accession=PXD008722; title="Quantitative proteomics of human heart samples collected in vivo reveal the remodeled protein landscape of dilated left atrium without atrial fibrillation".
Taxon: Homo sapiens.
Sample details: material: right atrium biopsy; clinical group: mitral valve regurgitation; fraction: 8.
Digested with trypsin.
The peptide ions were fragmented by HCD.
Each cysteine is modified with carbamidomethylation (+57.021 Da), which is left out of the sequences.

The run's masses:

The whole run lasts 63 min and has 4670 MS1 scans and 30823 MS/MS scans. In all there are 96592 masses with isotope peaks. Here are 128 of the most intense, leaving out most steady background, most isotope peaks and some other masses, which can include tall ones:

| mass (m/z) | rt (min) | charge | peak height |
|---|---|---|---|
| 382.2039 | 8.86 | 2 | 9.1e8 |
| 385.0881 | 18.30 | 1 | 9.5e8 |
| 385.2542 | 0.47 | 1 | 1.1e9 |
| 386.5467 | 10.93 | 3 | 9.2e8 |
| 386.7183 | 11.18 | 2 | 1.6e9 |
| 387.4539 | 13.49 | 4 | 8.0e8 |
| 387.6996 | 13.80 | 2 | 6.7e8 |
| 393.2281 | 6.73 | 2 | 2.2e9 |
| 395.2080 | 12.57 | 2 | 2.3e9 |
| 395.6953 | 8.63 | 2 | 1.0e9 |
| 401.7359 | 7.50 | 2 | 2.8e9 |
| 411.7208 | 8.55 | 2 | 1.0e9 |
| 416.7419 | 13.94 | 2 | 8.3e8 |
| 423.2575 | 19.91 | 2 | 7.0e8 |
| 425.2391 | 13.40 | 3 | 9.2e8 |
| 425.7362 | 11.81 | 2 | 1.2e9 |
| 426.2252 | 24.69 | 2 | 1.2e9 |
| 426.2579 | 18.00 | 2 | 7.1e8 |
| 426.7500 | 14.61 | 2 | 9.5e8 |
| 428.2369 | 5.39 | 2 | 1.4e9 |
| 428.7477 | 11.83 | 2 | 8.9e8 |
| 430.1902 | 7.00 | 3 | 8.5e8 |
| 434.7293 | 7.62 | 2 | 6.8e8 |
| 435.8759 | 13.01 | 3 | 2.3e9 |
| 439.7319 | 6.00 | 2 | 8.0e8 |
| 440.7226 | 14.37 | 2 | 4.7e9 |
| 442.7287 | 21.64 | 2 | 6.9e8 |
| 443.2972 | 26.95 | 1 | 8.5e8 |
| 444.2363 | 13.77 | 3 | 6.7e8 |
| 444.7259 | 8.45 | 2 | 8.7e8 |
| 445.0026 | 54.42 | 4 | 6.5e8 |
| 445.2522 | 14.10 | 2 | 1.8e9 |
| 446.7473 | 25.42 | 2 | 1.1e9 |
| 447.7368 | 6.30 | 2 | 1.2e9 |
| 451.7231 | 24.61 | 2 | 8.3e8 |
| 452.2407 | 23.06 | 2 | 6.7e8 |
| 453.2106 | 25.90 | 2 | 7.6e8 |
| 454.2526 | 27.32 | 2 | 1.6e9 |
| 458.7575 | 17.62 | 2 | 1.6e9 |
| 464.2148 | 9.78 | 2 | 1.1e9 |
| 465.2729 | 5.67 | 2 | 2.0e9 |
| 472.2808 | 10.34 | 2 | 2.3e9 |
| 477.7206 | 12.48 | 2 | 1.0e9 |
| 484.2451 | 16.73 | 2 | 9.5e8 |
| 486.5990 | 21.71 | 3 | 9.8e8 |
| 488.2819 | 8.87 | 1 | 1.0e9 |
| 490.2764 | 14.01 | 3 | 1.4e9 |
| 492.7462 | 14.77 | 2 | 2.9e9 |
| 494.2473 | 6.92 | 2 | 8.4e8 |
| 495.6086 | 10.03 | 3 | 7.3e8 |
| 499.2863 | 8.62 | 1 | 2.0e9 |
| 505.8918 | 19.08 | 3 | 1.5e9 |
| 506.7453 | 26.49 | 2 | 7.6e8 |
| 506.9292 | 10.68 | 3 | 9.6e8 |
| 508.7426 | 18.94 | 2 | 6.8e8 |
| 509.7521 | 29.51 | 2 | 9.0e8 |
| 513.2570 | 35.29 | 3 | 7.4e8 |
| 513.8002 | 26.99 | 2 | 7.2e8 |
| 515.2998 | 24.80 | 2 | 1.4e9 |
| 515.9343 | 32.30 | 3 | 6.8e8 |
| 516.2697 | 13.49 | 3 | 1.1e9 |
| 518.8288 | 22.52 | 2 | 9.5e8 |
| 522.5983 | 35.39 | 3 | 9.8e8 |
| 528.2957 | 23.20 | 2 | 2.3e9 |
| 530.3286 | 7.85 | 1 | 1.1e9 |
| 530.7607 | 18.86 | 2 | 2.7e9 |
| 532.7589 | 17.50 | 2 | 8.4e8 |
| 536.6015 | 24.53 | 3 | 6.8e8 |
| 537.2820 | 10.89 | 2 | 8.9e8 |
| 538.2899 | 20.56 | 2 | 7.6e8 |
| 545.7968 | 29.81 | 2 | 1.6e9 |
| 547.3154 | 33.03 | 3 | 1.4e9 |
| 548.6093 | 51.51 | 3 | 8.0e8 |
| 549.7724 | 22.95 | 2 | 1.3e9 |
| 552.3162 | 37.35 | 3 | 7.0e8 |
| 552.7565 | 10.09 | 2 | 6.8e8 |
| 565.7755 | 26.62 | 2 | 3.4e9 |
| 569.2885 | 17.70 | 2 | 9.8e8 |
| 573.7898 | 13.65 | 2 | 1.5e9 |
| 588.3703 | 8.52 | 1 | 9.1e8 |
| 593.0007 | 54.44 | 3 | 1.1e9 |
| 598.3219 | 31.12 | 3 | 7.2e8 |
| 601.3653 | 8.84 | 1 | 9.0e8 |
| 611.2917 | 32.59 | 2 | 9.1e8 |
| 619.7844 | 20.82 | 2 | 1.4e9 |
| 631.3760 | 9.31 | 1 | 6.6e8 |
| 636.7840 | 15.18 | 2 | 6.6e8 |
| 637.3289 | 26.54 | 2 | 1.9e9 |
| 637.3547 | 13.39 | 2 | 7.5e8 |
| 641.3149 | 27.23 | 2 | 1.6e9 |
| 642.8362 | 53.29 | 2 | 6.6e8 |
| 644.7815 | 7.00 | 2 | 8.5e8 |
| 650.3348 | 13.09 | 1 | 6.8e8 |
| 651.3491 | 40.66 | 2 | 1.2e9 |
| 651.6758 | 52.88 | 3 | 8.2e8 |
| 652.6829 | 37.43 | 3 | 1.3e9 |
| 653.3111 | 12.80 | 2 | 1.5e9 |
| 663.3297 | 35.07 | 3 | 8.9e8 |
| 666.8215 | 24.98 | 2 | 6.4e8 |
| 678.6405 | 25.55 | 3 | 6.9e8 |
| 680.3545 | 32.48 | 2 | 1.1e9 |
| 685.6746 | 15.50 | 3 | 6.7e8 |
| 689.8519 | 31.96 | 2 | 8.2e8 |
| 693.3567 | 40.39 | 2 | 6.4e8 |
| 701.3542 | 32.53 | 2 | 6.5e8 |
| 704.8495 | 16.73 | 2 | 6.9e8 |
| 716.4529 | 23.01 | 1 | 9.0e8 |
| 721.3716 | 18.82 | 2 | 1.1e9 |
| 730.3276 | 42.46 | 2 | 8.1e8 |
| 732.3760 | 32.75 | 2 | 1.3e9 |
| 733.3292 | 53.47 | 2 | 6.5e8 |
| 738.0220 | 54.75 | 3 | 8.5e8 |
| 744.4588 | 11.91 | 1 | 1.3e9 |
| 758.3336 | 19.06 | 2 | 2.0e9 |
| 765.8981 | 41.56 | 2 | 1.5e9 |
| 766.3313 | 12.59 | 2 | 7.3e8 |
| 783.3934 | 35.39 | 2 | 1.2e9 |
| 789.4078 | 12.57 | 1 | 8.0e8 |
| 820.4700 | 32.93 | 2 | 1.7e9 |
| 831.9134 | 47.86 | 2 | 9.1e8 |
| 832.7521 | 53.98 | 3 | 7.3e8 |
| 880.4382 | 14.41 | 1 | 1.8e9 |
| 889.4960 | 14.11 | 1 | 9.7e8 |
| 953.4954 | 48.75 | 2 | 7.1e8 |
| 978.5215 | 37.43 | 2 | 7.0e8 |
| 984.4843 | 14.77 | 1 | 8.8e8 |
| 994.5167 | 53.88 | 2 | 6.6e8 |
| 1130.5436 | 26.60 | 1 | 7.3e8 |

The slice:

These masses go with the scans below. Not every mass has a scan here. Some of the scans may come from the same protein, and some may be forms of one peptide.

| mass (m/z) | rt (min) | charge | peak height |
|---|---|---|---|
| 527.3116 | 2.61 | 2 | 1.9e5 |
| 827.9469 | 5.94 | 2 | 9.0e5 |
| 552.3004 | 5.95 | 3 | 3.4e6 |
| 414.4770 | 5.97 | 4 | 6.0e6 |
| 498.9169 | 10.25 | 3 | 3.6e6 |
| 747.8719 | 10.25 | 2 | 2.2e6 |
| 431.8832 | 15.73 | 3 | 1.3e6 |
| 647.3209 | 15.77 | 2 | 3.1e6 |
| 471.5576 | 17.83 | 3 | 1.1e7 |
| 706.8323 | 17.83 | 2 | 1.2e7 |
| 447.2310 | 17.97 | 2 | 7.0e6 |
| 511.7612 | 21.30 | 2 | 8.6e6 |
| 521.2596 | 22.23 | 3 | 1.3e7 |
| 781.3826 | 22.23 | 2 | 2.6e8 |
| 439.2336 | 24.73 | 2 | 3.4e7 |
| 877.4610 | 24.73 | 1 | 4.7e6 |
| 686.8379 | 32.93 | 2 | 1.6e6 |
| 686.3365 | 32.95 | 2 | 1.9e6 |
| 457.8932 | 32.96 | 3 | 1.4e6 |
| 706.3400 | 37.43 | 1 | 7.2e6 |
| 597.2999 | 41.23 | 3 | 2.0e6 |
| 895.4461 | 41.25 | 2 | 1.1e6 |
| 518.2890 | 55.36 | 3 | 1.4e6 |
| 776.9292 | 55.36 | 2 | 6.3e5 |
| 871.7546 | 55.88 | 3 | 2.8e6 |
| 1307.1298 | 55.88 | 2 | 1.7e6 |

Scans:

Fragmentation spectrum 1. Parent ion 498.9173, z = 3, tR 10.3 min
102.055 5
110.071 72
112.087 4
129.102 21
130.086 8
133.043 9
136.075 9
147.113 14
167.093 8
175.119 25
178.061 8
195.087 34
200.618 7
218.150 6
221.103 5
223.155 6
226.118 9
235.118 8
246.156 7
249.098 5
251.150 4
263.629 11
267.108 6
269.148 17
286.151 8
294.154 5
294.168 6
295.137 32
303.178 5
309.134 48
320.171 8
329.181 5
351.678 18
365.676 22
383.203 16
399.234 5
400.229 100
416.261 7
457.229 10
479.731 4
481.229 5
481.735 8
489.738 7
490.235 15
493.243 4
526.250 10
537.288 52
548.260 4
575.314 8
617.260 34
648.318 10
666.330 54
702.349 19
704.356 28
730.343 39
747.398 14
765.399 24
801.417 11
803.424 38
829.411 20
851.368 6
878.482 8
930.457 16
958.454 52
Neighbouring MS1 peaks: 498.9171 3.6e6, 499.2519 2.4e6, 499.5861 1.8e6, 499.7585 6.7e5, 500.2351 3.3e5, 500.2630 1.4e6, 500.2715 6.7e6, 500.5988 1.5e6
Candidates, best first:
#1 RHYCLVEHPQR (prob. 99%)
Source protein: Ryanodine receptor 2 (RYR2, Q92736)
Ion assignments:
m/z 175.119: y1
m/z 303.178: y2
m/z 400.229: y3
m/z 200.618: y3(2+)
m/z 537.288: y4
m/z 269.148: y4(2+)
m/z 666.330: y5
m/z 765.399: y6
m/z 383.203: y6(2+)
m/z 878.482: y7
m/z 294.168: b2
m/z 457.229: b3
m/z 617.260: b4
m/z 309.134: b4(2+)
m/z 730.343: b5
m/z 365.676: b5(2+)
m/z 829.411: b6
m/z 958.454: b7
m/z 479.731: b7(2+)
m/z 548.260: b8(2+)
m/z 286.151: y2-NH3
m/z 648.318: y5-H2O
m/z 702.349: a5
m/z 801.417: a6
m/z 930.457: a7
m/z 493.243: parent-NH3(3+)
m/z 226.118: int(PQ)
m/z 235.118: int(HP)
m/z 249.098: int(EH-H2O)
m/z 267.108: int(EH)
m/z 102.055: immonium E
m/z 110.071: immonium H
m/z 112.087: immonium R-NH3
m/z 133.043: immonium C(cam)
m/z 136.075: immonium Y

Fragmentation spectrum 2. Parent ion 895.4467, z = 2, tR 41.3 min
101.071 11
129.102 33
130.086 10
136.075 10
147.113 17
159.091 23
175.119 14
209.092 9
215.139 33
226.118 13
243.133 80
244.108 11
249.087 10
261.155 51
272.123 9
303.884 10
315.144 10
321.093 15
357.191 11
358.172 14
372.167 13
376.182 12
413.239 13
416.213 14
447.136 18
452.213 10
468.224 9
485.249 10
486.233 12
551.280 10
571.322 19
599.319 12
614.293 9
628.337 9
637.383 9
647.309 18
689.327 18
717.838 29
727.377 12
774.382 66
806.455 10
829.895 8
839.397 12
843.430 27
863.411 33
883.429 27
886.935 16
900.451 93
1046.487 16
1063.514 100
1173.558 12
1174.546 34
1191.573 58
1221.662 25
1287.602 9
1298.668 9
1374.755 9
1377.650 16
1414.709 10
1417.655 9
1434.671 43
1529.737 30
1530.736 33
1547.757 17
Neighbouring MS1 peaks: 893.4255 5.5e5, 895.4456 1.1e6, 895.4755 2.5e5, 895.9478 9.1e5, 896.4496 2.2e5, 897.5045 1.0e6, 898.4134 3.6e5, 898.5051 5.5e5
Candidates, best first:
#1 IELGWQYGPVRDDNK (prob. 99%)
Source protein: Ryanodine receptor 2 (RYR2, Q92736)
Ion assignments:
m/z 147.113: y1
m/z 261.155: y2
m/z 376.182: y3
m/z 647.309: y5
m/z 843.430: y7
m/z 900.451: y8
m/z 1063.514: y9
m/z 1191.573: y10
m/z 1377.650: y11
m/z 689.327: y11(2+)
m/z 1434.671: y12
m/z 717.838: y12(2+)
m/z 1547.757: y13
m/z 774.382: y13(2+)
m/z 243.133: b2
m/z 413.239: b4
m/z 599.319: b5
m/z 727.377: b6
m/z 1414.709: b12
m/z 1529.737: b13
m/z 129.102: y1-H2O
m/z 130.086: y1-NH3
m/z 358.172: y3-H2O
m/z 883.429: y8-NH3
m/z 1046.487: y9-NH3
m/z 1173.558: y10-H2O
m/z 1174.546: y10-NH3
m/z 1417.655: y12-NH3
m/z 1530.736: y13-NH3
m/z 829.895: y14-H2O(2+)
m/z 215.139: a2
m/z 571.322: a5
m/z 886.935: parent-NH3(2+)
m/z 244.108: int(GW)
m/z 315.144: int(WQ)
m/z 357.191: int(LGW)
m/z 372.167: int(GWQ)
m/z 485.249: int(LGWQ)
m/z 486.233: int(ELGW)
m/z 101.071: immonium Q
m/z 136.075: immonium Y
m/z 159.091: immonium W

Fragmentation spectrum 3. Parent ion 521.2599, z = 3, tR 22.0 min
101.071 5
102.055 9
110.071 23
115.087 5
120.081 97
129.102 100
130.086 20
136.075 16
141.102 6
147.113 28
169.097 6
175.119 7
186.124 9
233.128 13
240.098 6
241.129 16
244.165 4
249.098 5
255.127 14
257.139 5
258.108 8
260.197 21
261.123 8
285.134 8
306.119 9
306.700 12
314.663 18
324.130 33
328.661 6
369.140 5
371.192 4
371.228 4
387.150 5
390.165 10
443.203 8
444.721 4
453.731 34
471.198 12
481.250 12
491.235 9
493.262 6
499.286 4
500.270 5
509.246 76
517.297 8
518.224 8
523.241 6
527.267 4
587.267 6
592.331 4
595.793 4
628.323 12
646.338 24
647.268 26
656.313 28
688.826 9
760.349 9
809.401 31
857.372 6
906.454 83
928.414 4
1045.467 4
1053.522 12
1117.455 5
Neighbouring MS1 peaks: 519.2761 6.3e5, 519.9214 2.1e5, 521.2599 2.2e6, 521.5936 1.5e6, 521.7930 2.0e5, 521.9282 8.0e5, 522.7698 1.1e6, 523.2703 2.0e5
Candidates, best first:
#1 GKGEHFPYEQEIK (prob. 99%)
Source protein: Ryanodine receptor 2 (RYR2, Q92736)
Ion assignments:
m/z 147.113: y1
m/z 260.197: y2
m/z 517.297: y4
m/z 646.338: y5
m/z 809.401: y6
m/z 906.454: y7
m/z 453.731: y7(2+)
m/z 1053.522: y8
m/z 527.267: y8(2+)
m/z 595.793: y9(2+)
m/z 688.826: y11(2+)
m/z 186.124: b2
m/z 509.246: b5
m/z 255.127: b5(2+)
m/z 656.313: b6
m/z 328.661: b6(2+)
m/z 1045.467: b9
m/z 523.241: b9(2+)
m/z 587.267: b10(2+)
m/z 129.102: y1-H2O
m/z 130.086: y1-NH3
m/z 371.228: y3-H2O
m/z 499.286: y4-H2O
m/z 500.270: y4-NH3
m/z 628.323: y5-H2O
m/z 444.721: y7-H2O(2+)
m/z 169.097: b2-NH3
m/z 491.235: b5-H2O
m/z 481.250: a5
m/z 233.128: int(PY-CO)
m/z 240.098: int(EQ-H2O)
m/z 257.139: int(HF-CO)
m/z 258.108: int(EQ)
m/z 261.123: int(PY)
m/z 285.134: int(HF)
m/z 306.119: int(GEH-H2O)
m/z 324.130: int(GEH)
m/z 369.140: int(EQE-H2O)
m/z 371.192: int(QEI)
m/z 387.150: int(EQE)
m/z 390.165: int(PYE)
m/z 471.198: int(GEHF)
m/z 518.224: int(PYEQ)
m/z 647.268: int(PYEQE)
m/z 760.349: int(PYEQEI)
m/z 101.071: immonium Q
m/z 102.055: immonium E
m/z 110.071: immonium H
m/z 120.081: immonium F
m/z 136.075: immonium Y

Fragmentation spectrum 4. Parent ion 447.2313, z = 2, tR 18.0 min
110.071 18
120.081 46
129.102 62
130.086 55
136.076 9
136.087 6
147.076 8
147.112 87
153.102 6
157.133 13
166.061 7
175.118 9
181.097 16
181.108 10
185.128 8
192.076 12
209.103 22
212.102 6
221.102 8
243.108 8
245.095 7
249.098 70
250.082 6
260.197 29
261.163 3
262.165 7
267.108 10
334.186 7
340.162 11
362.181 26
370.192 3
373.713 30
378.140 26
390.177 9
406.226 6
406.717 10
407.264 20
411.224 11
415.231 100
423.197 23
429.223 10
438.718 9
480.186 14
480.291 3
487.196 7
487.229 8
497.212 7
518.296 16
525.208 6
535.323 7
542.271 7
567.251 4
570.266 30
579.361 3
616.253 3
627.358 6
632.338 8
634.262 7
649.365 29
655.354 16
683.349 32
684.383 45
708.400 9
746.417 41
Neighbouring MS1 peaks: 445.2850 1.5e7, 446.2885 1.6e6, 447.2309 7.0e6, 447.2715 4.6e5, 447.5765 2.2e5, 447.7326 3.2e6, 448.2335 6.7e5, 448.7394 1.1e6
Candidates, best first:
#1 M(ox)PNQFLK (prob. 99%)
Source protein: Ryanodine receptor 2 (RYR2, Q92736)
Ion assignments:
m/z 147.112: y1
m/z 260.197: y2
m/z 407.264: y3
m/z 535.323: y4
m/z 649.365: y5
m/z 746.417: y6
m/z 373.713: y6(2+)
m/z 245.095: b2
m/z 487.196: b4
m/z 634.262: b5
m/z 129.102: y1-H2O
m/z 130.086: y1-NH3
m/z 518.296: y4-NH3
m/z 632.338: y5-NH3
m/z 181.097: b2-CH4SO
m/z 423.197: b4-CH4SO
m/z 570.266: b5-CH4SO
m/z 616.253: b5-H2O
m/z 683.349: b6-CH4SO
m/z 415.231: parent-CH4SO(2+)
m/z 438.718: parent-NH3(2+)
m/z 340.162: int(PNQ)
m/z 390.177: int(NQF)
m/z 487.229: int(PNQF)
m/z 120.081: immonium F

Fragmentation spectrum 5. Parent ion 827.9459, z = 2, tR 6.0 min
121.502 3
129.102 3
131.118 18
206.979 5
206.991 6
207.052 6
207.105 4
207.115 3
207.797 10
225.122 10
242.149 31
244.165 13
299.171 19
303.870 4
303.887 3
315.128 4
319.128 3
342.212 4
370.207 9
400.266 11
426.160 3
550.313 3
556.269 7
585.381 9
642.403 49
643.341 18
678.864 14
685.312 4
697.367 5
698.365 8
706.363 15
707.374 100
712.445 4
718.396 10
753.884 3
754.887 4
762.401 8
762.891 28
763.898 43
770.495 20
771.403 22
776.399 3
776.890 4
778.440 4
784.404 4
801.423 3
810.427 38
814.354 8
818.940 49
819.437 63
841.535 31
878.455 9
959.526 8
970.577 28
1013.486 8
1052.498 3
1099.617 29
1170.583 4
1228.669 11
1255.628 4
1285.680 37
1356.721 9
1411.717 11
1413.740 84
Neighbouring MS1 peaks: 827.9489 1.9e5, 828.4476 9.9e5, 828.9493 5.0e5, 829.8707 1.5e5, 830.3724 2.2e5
Candidates, best first:
#1 LQGAGEEEAKGGKRPK (prob. 99%)
Source protein: Ryanodine receptor 2 (RYR2, Q92736)
Ion assignments:
m/z 244.165: y2
m/z 400.266: y3
m/z 585.381: y5
m/z 642.403: y6
m/z 770.495: y7
m/z 841.535: y8
m/z 970.577: y9
m/z 1099.617: y10
m/z 550.313: y10(2+)
m/z 1228.669: y11
m/z 1285.680: y12
m/z 643.341: y12(2+)
m/z 1356.721: y13
m/z 678.864: y13(2+)
m/z 1413.740: y14
m/z 707.374: y14(2+)
m/z 771.403: y15(2+)
m/z 242.149: b2
m/z 299.171: b3
m/z 370.207: b4
m/z 556.269: b6
m/z 685.312: b7
m/z 814.354: b8
m/z 1013.486: b10
m/z 1255.628: b13
m/z 1411.717: b14
m/z 706.363: b14(2+)
m/z 754.887: b15(2+)
m/z 129.102: y1-H2O
m/z 698.365: y14-H2O(2+)
m/z 762.401: y15-H2O(2+)
m/z 762.891: y15-NH3(2+)
m/z 225.122: b2-NH3
m/z 1052.498: b11-H2O
m/z 697.367: b14-H2O(2+)
m/z 342.212: a4
m/z 818.940: parent-H2O(2+)
m/z 819.437: parent-NH3(2+)
m/z 315.128: int(GAGE)

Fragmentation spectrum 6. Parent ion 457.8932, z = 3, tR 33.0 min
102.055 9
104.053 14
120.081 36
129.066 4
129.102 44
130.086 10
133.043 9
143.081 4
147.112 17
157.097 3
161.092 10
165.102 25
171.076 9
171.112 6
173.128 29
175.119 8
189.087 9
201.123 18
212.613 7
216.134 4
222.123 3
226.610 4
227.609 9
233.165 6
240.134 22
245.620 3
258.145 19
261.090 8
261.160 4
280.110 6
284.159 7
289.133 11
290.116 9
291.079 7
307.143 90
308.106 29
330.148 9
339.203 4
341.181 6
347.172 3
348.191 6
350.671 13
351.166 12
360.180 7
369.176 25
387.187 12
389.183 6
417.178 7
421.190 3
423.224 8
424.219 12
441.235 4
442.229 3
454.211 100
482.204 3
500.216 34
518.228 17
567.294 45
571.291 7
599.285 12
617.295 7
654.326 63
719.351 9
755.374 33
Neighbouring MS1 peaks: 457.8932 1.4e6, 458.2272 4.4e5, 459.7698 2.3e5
Candidates, best first:
#1 EKEMVTSLFCK (prob. 99%)
Source protein: Ryanodine receptor 2 (RYR2, Q92736)
Ion assignments:
m/z 147.112: y1
m/z 307.143: y2
m/z 454.211: y3
m/z 227.609: y3(2+)
m/z 567.294: y4
m/z 654.326: y5
m/z 755.374: y6
m/z 258.145: b2
m/z 387.187: b3
m/z 518.228: b4
m/z 617.295: b5
m/z 129.102: y1-H2O
m/z 130.086: y1-NH3
m/z 289.133: y2-H2O
m/z 290.116: y2-NH3
m/z 240.134: b2-H2O
m/z 369.176: b3-H2O
m/z 500.216: b4-H2O
m/z 599.285: b5-H2O
m/z 350.671: b6-H2O(2+)
m/z 102.055: a1
m/z 161.092: int(TS-CO)
m/z 171.076: int(TS-H2O)
m/z 173.128: int(VT-CO)
m/z 189.087: int(TS)
m/z 201.123: int(VT)
m/z 233.165: int(LF-CO)
m/z 261.090: int(EM)
m/z 261.160: int(LF)
m/z 280.110: int(FC-CO)
m/z 308.106: int(FC)
m/z 348.191: int(SLF)
m/z 389.183: int(KEM)
m/z 421.190: int(LFC)
m/z 104.053: immonium M
m/z 120.081: immonium F
m/z 133.043: immonium C(cam)

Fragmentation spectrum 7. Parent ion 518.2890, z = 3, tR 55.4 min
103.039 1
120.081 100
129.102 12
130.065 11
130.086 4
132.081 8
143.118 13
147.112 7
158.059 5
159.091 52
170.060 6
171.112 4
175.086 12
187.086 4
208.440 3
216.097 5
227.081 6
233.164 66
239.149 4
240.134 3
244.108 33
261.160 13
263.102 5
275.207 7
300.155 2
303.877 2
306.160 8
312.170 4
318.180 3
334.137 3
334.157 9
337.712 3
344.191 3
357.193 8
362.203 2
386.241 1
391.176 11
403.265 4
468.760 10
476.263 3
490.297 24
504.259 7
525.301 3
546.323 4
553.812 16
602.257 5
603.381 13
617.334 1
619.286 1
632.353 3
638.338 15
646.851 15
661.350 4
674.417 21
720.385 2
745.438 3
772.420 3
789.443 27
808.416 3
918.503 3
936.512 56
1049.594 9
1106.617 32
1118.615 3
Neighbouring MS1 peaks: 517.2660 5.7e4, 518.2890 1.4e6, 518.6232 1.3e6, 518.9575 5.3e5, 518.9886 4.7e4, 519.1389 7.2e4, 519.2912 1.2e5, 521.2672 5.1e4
Candidates, best first:
#1 LFWGIFDALSQKK (prob. 99%)
Source protein: Ryanodine receptor 2 (RYR2, Q92736)
Ion assignments:
m/z 147.112: y1
m/z 275.207: y2
m/z 403.265: y3
m/z 490.297: y4
m/z 603.381: y5
m/z 674.417: y6
m/z 337.712: y6(2+)
m/z 789.443: y7
m/z 936.512: y8
m/z 468.760: y8(2+)
m/z 1049.594: y9
m/z 525.301: y9(2+)
m/z 1106.617: y10
m/z 553.812: y10(2+)
m/z 646.851: y11(2+)
m/z 720.385: y12(2+)
m/z 261.160: b2
m/z 504.259: b4
m/z 129.102: y1-H2O
m/z 130.086: y1-NH3
m/z 386.241: y3-NH3
m/z 772.420: y7-NH3
m/z 918.503: y8-H2O
m/z 638.338: y11-NH3(2+)
m/z 233.164: a2
m/z 476.263: a4
m/z 143.118: int(GI-CO)
m/z 171.112: int(GI)
m/z 216.097: int(SQ)
m/z 244.108: int(WG)
m/z 263.102: int(FD)
m/z 300.155: int(DAL)
m/z 318.180: int(GIF)
m/z 334.137: int(FDA)
m/z 344.191: int(SQK)
m/z 357.193: int(WGI)
m/z 391.176: int(FWG)
m/z 120.081: immonium F
m/z 159.091: immonium W

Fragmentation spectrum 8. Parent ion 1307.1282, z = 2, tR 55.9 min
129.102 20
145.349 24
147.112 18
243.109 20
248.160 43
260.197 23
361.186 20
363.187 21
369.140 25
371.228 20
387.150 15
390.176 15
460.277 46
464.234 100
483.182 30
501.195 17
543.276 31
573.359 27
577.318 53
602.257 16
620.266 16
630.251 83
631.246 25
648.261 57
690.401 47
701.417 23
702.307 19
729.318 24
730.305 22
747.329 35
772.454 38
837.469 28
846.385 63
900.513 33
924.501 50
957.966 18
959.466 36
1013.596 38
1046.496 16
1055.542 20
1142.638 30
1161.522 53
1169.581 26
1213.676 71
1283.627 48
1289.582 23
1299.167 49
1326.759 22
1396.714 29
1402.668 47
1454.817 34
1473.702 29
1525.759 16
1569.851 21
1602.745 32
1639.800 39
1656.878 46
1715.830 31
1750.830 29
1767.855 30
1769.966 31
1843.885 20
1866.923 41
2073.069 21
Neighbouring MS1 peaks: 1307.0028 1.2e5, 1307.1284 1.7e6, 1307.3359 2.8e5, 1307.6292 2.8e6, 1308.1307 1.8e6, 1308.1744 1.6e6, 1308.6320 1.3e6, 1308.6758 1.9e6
Candidates, best first:
#1 EEQNFVVQNEINNMSFLITDTK (prob. 99%)
Source protein: Ryanodine receptor 2 (RYR2, Q92736)
Ion assignments:
m/z 147.112: y1
m/z 248.160: y2
m/z 363.187: y3
m/z 464.234: y4
m/z 577.318: y5
m/z 690.401: y6
m/z 837.469: y7
m/z 924.501: y8
m/z 1055.542: y9
m/z 1169.581: y10
m/z 1283.627: y11
m/z 1396.714: y12
m/z 1525.759: y13
m/z 1639.800: y14
m/z 1767.855: y15
m/z 1866.923: y16
m/z 387.150: b3
m/z 501.195: b4
m/z 648.261: b5
m/z 747.329: b6
m/z 129.102: y1-H2O
m/z 1750.830: y15-NH3
m/z 369.140: b3-H2O
m/z 483.182: b4-H2O
m/z 630.251: b5-H2O
m/z 729.318: b6-H2O
m/z 730.305: b6-NH3
m/z 620.266: a5
m/z 243.109: int(QN)
m/z 361.186: int(NFV)
m/z 390.176: int(QNF)

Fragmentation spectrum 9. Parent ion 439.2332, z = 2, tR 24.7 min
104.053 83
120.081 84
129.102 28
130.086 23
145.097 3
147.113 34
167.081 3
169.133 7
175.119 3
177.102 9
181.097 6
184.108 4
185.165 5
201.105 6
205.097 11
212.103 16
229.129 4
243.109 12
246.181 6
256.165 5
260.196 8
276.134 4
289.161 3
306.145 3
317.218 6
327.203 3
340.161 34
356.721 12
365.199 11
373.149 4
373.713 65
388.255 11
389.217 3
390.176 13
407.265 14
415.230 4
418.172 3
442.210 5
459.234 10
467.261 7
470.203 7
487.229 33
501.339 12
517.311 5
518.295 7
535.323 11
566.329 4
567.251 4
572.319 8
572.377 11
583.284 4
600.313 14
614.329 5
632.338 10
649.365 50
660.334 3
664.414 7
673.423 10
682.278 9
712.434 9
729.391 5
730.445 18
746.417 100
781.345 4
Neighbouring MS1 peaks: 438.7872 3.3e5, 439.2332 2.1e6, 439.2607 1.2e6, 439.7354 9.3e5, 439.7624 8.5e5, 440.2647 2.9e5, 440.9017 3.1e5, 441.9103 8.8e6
Against scan 4, this peptide measures about 16.00 Da lighter. Shared peaks include that scan's y1, y2, y3, y4, y5, y6 and y6(2+).
Candidates, best first:
#1 MPNQFLK (prob. 99%)
Source protein: Ryanodine receptor 2 (RYR2, Q92736)
Ion assignments:
m/z 147.113: y1
m/z 260.196: y2
m/z 407.265: y3
m/z 535.323: y4
m/z 649.365: y5
m/z 746.417: y6
m/z 373.713: y6(2+)
m/z 129.102: y1-H2O
m/z 130.086: y1-NH3
m/z 517.311: y4-H2O
m/z 518.295: y4-NH3
m/z 632.338: y5-NH3
m/z 729.391: y6-NH3
m/z 365.199: y6-NH3(2+)
m/z 201.105: a2
m/z 184.108: int(PN-CO)
m/z 212.103: int(PN)
m/z 243.109: int(NQ)
m/z 276.134: int(QF)
m/z 340.161: int(PNQ)
m/z 389.217: int(QFL)
m/z 390.176: int(NQF)
m/z 487.229: int(PNQF)
m/z 600.313: int(PNQFL)
m/z 104.053: immonium M
m/z 120.081: immonium F
Likely interfering peptide: FGTAIAAVK [z=2] - b2 205.097, y2 246.181, b3 306.145, y3 317.218, y4 388.255, y5 501.339, y6 572.377, y7 673.423, y8 730.445

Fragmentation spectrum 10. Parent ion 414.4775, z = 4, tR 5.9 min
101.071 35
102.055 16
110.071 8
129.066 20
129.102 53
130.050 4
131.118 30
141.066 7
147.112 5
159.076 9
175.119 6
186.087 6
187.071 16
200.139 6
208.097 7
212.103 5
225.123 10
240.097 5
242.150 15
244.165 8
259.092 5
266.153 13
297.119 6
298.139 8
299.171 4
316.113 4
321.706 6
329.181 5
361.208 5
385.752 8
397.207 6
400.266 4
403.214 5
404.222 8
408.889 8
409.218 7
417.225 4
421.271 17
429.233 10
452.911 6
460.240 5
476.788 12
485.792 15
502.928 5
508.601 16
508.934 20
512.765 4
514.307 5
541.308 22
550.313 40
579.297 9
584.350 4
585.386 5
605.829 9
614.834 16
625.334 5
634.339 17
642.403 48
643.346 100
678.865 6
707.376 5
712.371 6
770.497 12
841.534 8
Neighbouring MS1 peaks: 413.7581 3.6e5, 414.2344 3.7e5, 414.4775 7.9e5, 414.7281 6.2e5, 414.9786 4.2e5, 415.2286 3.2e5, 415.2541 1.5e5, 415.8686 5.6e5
The same neutral mass as scan 5, in a different charge state and at about the same time. Shared peaks include that scan's y5, y6, y7, y8, y10(2+), y12(2+), y13(2+) and y14(2+).
Candidates, best first:
#1 LQGAGEEEAKGGKRPK (prob. 99%)
Source protein: Ryanodine receptor 2 (RYR2, Q92736)
Ion assignments:
m/z 147.112: y1
m/z 244.165: y2
m/z 400.266: y3
m/z 585.386: y5
m/z 642.403: y6
m/z 321.706: y6(2+)
m/z 770.497: y7
m/z 385.752: y7(2+)
m/z 841.534: y8
m/z 421.271: y8(2+)
m/z 485.792: y9(2+)
m/z 550.313: y10(2+)
m/z 614.834: y11(2+)
m/z 643.346: y12(2+)
m/z 429.233: y12(3+)
m/z 678.865: y13(2+)
m/z 452.911: y13(3+)
m/z 707.376: y14(2+)
m/z 242.150: b2
m/z 299.171: b3
m/z 129.102: y1-H2O
m/z 476.788: y9-H2O(2+)
m/z 541.308: y10-H2O(2+)
m/z 605.829: y11-H2O(2+)
m/z 634.339: y12-H2O(2+)
m/z 225.123: b2-NH3
m/z 409.218: b5-H2O
m/z 129.066: int(GA)
m/z 159.076: int(GE-CO)
m/z 186.087: int(QG)
m/z 187.071: int(GE)
m/z 200.139: int(AK)
m/z 259.092: int(EE)
m/z 316.113: int(GEE)
m/z 329.181: int(EAK)
m/z 101.071: immonium Q
m/z 102.055: immonium E

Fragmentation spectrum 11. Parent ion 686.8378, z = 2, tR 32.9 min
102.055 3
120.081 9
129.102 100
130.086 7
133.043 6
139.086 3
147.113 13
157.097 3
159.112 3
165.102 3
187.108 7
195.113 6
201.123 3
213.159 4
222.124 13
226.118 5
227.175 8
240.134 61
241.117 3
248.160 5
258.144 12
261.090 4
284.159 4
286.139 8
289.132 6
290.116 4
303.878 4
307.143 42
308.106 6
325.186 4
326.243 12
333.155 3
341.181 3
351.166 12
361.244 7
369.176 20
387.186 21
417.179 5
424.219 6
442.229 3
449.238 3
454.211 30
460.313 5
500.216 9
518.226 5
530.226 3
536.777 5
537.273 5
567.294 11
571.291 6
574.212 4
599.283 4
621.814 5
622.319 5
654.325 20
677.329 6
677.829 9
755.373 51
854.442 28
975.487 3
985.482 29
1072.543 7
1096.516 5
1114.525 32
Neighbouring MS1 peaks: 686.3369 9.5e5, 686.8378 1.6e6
Candidates, best first:
#1 EKEMVTSLFCK picked at isotope +1 (prob. 99%)
Source protein: Ryanodine receptor 2 (RYR2, Q92736)
Ion assignments:
m/z 147.113: y1
m/z 307.143: y2
m/z 454.211: y3
m/z 567.294: y4
m/z 654.325: y5
m/z 755.373: y6
m/z 854.442: y7
m/z 985.482: y8
m/z 1114.525: y9
m/z 621.814: y10(2+)
m/z 258.144: b2
m/z 387.186: b3
m/z 518.226: b4
m/z 129.102: y1-H2O
m/z 130.086: y1-NH3
m/z 289.132: y2-H2O
m/z 290.116: y2-NH3
m/z 1096.516: y9-H2O
m/z 240.134: b2-H2O
m/z 241.117: b2-NH3
m/z 369.176: b3-H2O
m/z 500.216: b4-H2O
m/z 599.283: b5-H2O
m/z 351.166: b6-NH3(2+)
m/z 102.055: a1
m/z 677.329: parent-H2O(2+)
m/z 201.123: int(VT)
m/z 261.090: int(EM)
m/z 308.106: int(FC)
m/z 449.238: int(TSLF)
m/z 120.081: immonium F
m/z 133.043: immonium C(cam)
m/z 622.319: y10(2+) iso1
m/z 677.829: parent-H2O(2+) iso1

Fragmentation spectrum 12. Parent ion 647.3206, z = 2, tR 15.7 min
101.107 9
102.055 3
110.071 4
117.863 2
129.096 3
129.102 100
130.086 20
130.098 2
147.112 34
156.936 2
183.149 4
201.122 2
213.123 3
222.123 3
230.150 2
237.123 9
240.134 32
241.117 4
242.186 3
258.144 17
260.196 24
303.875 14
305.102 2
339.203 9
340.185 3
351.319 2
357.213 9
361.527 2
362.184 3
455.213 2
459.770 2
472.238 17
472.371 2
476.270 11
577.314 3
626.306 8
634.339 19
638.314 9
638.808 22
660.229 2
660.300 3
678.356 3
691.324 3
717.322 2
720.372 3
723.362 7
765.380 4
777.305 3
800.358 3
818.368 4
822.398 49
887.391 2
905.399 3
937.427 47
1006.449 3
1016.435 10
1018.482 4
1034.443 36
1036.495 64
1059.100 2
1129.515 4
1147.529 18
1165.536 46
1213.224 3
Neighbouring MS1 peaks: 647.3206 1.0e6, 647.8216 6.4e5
Candidates, best first:
#1 KEVDGMGTSEIK (prob. 99%)
Source protein: Ryanodine receptor 2 (RYR2, Q92736)
Ion assignments:
m/z 147.112: y1
m/z 260.196: y2
m/z 476.270: y4
m/z 577.314: y5
m/z 634.339: y6
m/z 765.380: y7
m/z 822.398: y8
m/z 937.427: y9
m/z 1036.495: y10
m/z 1165.536: y11
m/z 258.144: b2
m/z 357.213: b3
m/z 472.238: b4
m/z 660.300: b6
m/z 717.322: b7
m/z 818.368: b8
m/z 905.399: b9
m/z 1034.443: b10
m/z 1147.529: b11
m/z 129.102: y1-H2O
m/z 130.086: y1-NH3
m/z 242.186: y2-H2O
m/z 1018.482: y10-H2O
m/z 240.134: b2-H2O
m/z 241.117: b2-NH3
m/z 339.203: b3-H2O
m/z 340.185: b3-NH3
m/z 455.213: b4-NH3
m/z 800.358: b8-H2O
m/z 887.391: b9-H2O
m/z 1016.435: b10-H2O
m/z 1129.515: b11-H2O
m/z 101.107: a1
m/z 230.150: a2
m/z 1006.449: a10
m/z 638.314: parent-H2O(2+)
m/z 638.808: parent-NH3(2+)
m/z 102.055: immonium E

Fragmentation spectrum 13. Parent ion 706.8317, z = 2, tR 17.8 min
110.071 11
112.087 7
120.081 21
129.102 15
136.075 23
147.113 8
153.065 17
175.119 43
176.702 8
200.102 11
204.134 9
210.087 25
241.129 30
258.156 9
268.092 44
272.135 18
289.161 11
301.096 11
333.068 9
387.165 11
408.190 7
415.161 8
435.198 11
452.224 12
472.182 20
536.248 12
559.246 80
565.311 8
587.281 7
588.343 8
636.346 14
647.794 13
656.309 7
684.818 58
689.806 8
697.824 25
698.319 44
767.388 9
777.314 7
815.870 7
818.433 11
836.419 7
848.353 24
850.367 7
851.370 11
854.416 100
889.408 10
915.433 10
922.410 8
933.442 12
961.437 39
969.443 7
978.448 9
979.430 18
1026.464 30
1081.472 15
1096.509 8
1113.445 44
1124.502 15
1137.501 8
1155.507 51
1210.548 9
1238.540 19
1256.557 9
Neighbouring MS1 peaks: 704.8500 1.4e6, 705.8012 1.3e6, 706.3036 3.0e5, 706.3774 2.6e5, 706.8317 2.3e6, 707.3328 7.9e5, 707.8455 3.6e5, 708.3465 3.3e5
Candidates, best first:
#1 TREGDSMALYNR (prob. 99%)
Source protein: Ryanodine receptor 2 (RYR2, Q92736)
Ion assignments:
m/z 175.119: y1
m/z 289.161: y2
m/z 452.224: y3
m/z 565.311: y4
m/z 636.346: y5
m/z 767.388: y6
m/z 854.416: y7
m/z 969.443: y8
m/z 1026.464: y9
m/z 1155.507: y10
m/z 656.309: y11(2+)
m/z 258.156: b2
m/z 559.246: b5
m/z 777.314: b7
m/z 848.353: b8
m/z 961.437: b9
m/z 1124.502: b10
m/z 1238.540: b11
m/z 272.135: y2-NH3
m/z 435.198: y3-NH3
m/z 1137.501: y10-H2O
m/z 647.794: y11-NH3(2+)
m/z 241.129: b2-NH3
m/z 933.442: a9
m/z 1096.509: a10
m/z 1210.548: a11
m/z 697.824: parent-H2O(2+)
m/z 698.319: parent-NH3(2+)
m/z 112.087: immonium R-NH3
m/z 136.075: immonium Y

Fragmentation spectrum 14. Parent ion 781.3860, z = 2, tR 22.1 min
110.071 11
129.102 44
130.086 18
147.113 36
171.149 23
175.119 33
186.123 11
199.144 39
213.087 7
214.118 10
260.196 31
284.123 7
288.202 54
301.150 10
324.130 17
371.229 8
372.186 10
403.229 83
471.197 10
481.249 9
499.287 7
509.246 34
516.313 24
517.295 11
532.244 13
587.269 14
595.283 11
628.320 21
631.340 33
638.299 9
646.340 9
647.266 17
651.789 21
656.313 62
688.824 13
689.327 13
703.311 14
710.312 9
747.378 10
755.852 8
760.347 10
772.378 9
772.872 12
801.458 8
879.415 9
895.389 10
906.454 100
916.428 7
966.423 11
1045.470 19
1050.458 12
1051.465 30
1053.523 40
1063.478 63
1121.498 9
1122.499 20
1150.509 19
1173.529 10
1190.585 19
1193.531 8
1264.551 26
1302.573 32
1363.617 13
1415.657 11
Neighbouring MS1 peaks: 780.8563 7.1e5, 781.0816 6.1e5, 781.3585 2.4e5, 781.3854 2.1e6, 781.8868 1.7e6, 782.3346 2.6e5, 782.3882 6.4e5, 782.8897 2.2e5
The same neutral mass as scan 3, in a different charge state and at about the same time. Recurring here: scan 3's b10(2+), y1, y2, y4, y5, y7, y8 and y11(2+).
Candidates, best first:
#1 GKGEHFPYEQEIK (prob. 99%)
Source protein: Ryanodine receptor 2 (RYR2, Q92736)
Ion assignments:
m/z 147.113: y1
m/z 260.196: y2
m/z 517.295: y4
m/z 646.340: y5
m/z 906.454: y7
m/z 1053.523: y8
m/z 1190.585: y9
m/z 688.824: y11(2+)
m/z 186.123: b2
m/z 372.186: b4
m/z 509.246: b5
m/z 656.313: b6
m/z 916.428: b8
m/z 1045.470: b9
m/z 1173.529: b10
m/z 587.269: b10(2+)
m/z 1302.573: b11
m/z 651.789: b11(2+)
m/z 1415.657: b12
m/z 129.102: y1-H2O
m/z 130.086: y1-NH3
m/z 371.229: y3-H2O
m/z 499.287: y4-H2O
m/z 638.299: b6-H2O
m/z 481.249: a5
m/z 628.320: a6
m/z 772.378: parent-H2O(2+)
m/z 772.872: parent-NH3(2+)
m/z 324.130: int(GEH)
m/z 471.197: int(GEHF)
m/z 647.266: int(PYEQE)
m/z 760.347: int(PYEQEI)
m/z 110.071: immonium H
m/z 689.327: y11(2+) iso1

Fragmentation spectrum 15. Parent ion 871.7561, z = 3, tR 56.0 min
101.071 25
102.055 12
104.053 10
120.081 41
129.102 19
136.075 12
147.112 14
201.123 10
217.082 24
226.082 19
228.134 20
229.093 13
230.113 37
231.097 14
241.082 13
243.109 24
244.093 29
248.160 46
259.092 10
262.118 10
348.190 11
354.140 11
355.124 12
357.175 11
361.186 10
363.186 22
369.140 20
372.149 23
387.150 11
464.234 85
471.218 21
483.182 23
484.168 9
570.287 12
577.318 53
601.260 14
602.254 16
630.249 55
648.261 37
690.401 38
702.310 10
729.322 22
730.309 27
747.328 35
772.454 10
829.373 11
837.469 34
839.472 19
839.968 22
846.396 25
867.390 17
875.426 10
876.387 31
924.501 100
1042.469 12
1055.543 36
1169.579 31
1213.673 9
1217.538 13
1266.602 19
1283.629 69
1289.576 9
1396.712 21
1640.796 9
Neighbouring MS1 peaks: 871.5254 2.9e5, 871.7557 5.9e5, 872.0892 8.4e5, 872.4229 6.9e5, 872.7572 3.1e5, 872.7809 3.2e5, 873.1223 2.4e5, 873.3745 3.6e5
Same neutral mass as scan 8, at another charge and at about the same time. The peaks in common include that scan's y5, y6, y7, y8, y9, y10, y11 and y12.
Candidates, best first:
#1 EEQNFVVQNEINNMSFLITDTK (prob. 99%)
Source protein: Ryanodine receptor 2 (RYR2, Q92736)
Ion assignments:
m/z 147.112: y1
m/z 248.160: y2
m/z 363.186: y3
m/z 464.234: y4
m/z 577.318: y5
m/z 690.401: y6
m/z 837.469: y7
m/z 924.501: y8
m/z 1055.543: y9
m/z 1169.579: y10
m/z 1283.629: y11
m/z 1396.712: y12
m/z 259.092: b2
m/z 387.150: b3
m/z 648.261: b5
m/z 747.328: b6
m/z 846.396: b7
m/z 1217.538: b10
m/z 129.102: y1-H2O
m/z 1266.602: y11-NH3
m/z 875.426: y15-H2O(2+)
m/z 241.082: b2-H2O
m/z 369.140: b3-H2O
m/z 483.182: b4-H2O
m/z 484.168: b4-NH3
m/z 630.249: b5-H2O
m/z 729.322: b6-H2O
m/z 730.309: b6-NH3
m/z 829.373: b7-NH3
m/z 102.055: a1
m/z 231.097: a2
m/z 217.082: int(TD)
m/z 226.082: int(NE-H2O)
m/z 228.134: int(VQ)
m/z 229.093: int(NN)
m/z 243.109: int(QN)
m/z 244.093: int(NE)
m/z 262.118: int(NF)
m/z 348.190: int(SFL)
m/z 354.140: int(EQN-H2O)
m/z 357.175: int(NEI)
m/z 361.186: int(NFV)
m/z 372.149: int(EQN)
m/z 471.218: int(VQNE)
m/z 101.071: immonium Q
m/z 104.053: immonium M
m/z 120.081: immonium F

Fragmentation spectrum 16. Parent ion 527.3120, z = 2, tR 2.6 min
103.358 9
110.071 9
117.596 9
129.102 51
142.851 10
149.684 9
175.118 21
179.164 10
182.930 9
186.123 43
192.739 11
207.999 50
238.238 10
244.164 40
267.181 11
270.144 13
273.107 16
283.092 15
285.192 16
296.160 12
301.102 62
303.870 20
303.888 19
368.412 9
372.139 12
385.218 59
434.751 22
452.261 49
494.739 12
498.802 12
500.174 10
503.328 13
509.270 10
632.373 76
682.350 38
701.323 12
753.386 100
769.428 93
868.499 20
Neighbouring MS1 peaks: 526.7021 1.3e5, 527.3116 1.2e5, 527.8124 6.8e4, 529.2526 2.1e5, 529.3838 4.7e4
Candidates, best first:
#1 GKVHESIKR (prob. 99%)
Source protein: Ryanodine receptor 2 (RYR2, Q92736)
Ion assignments:
m/z 175.118: y1
m/z 503.328: y4
m/z 632.373: y5
m/z 769.428: y6
m/z 385.218: y6(2+)
m/z 868.499: y7
m/z 434.751: y7(2+)
m/z 498.802: y8(2+)
m/z 186.123: b2
m/z 285.192: b3
m/z 267.181: b3-H2O
m/z 110.071: immonium H

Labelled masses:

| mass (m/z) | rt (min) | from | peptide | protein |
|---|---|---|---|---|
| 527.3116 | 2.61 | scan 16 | GKVHESIKR | RYR2 |
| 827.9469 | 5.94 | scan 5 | LQGAGEEEAKGGKRPK | RYR2 |
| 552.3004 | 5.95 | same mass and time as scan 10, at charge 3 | LQGAGEEEAKGGKRPK | RYR2 |
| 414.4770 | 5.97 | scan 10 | LQGAGEEEAKGGKRPK | RYR2 |
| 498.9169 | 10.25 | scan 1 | RHYCLVEHPQR | RYR2 |
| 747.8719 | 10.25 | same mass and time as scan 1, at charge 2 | RHYCLVEHPQR | RYR2 |
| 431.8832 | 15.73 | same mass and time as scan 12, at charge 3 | KEVDGMGTSEIK | RYR2 |
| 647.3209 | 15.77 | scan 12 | KEVDGMGTSEIK | RYR2 |
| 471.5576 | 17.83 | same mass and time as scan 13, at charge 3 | TREGDSMALYNR | RYR2 |
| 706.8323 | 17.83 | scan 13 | TREGDSMALYNR | RYR2 |
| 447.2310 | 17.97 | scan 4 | M(ox)PNQFLK | RYR2 |
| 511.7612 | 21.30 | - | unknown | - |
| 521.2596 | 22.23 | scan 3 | GKGEHFPYEQEIK | RYR2 |
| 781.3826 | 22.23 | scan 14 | GKGEHFPYEQEIK | RYR2 |
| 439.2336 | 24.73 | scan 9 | MPNQFLK | RYR2 |
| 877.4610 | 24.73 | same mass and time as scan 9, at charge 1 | MPNQFLK | RYR2 |
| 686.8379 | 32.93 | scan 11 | EKEMVTSLFCK picked at isotope +1 | RYR2 |
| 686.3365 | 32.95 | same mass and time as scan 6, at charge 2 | EKEMVTSLFCK | RYR2 |
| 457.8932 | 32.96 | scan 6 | EKEMVTSLFCK | RYR2 |
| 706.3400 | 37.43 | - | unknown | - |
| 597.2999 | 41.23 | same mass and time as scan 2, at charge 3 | IELGWQYGPVRDDNK | RYR2 |
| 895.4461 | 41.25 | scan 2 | IELGWQYGPVRDDNK | RYR2 |
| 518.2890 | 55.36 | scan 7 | LFWGIFDALSQKK | RYR2 |
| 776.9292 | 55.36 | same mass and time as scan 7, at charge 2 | LFWGIFDALSQKK | RYR2 |
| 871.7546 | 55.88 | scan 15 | EEQNFVVQNEINNMSFLITDTK | RYR2 |
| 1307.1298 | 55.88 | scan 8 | EEQNFVVQNEINNMSFLITDTK | RYR2 |

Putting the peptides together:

- Scans 1, 2, 3, 4, 5, 6, 7, 8, 9, 10, 11, 12, 13, 14, 15 and 16: 11 peptides of Ryanodine receptor 2 (RYR2, Q92736). These scans cover residues 344-355, 898-912, 1474-1482, 1599-1605, 1875-1890, 2644-2656, 2792-2803, 2949-2961, 3000-3010, 3415-3436 and 3571-3581 of its 4967 residues.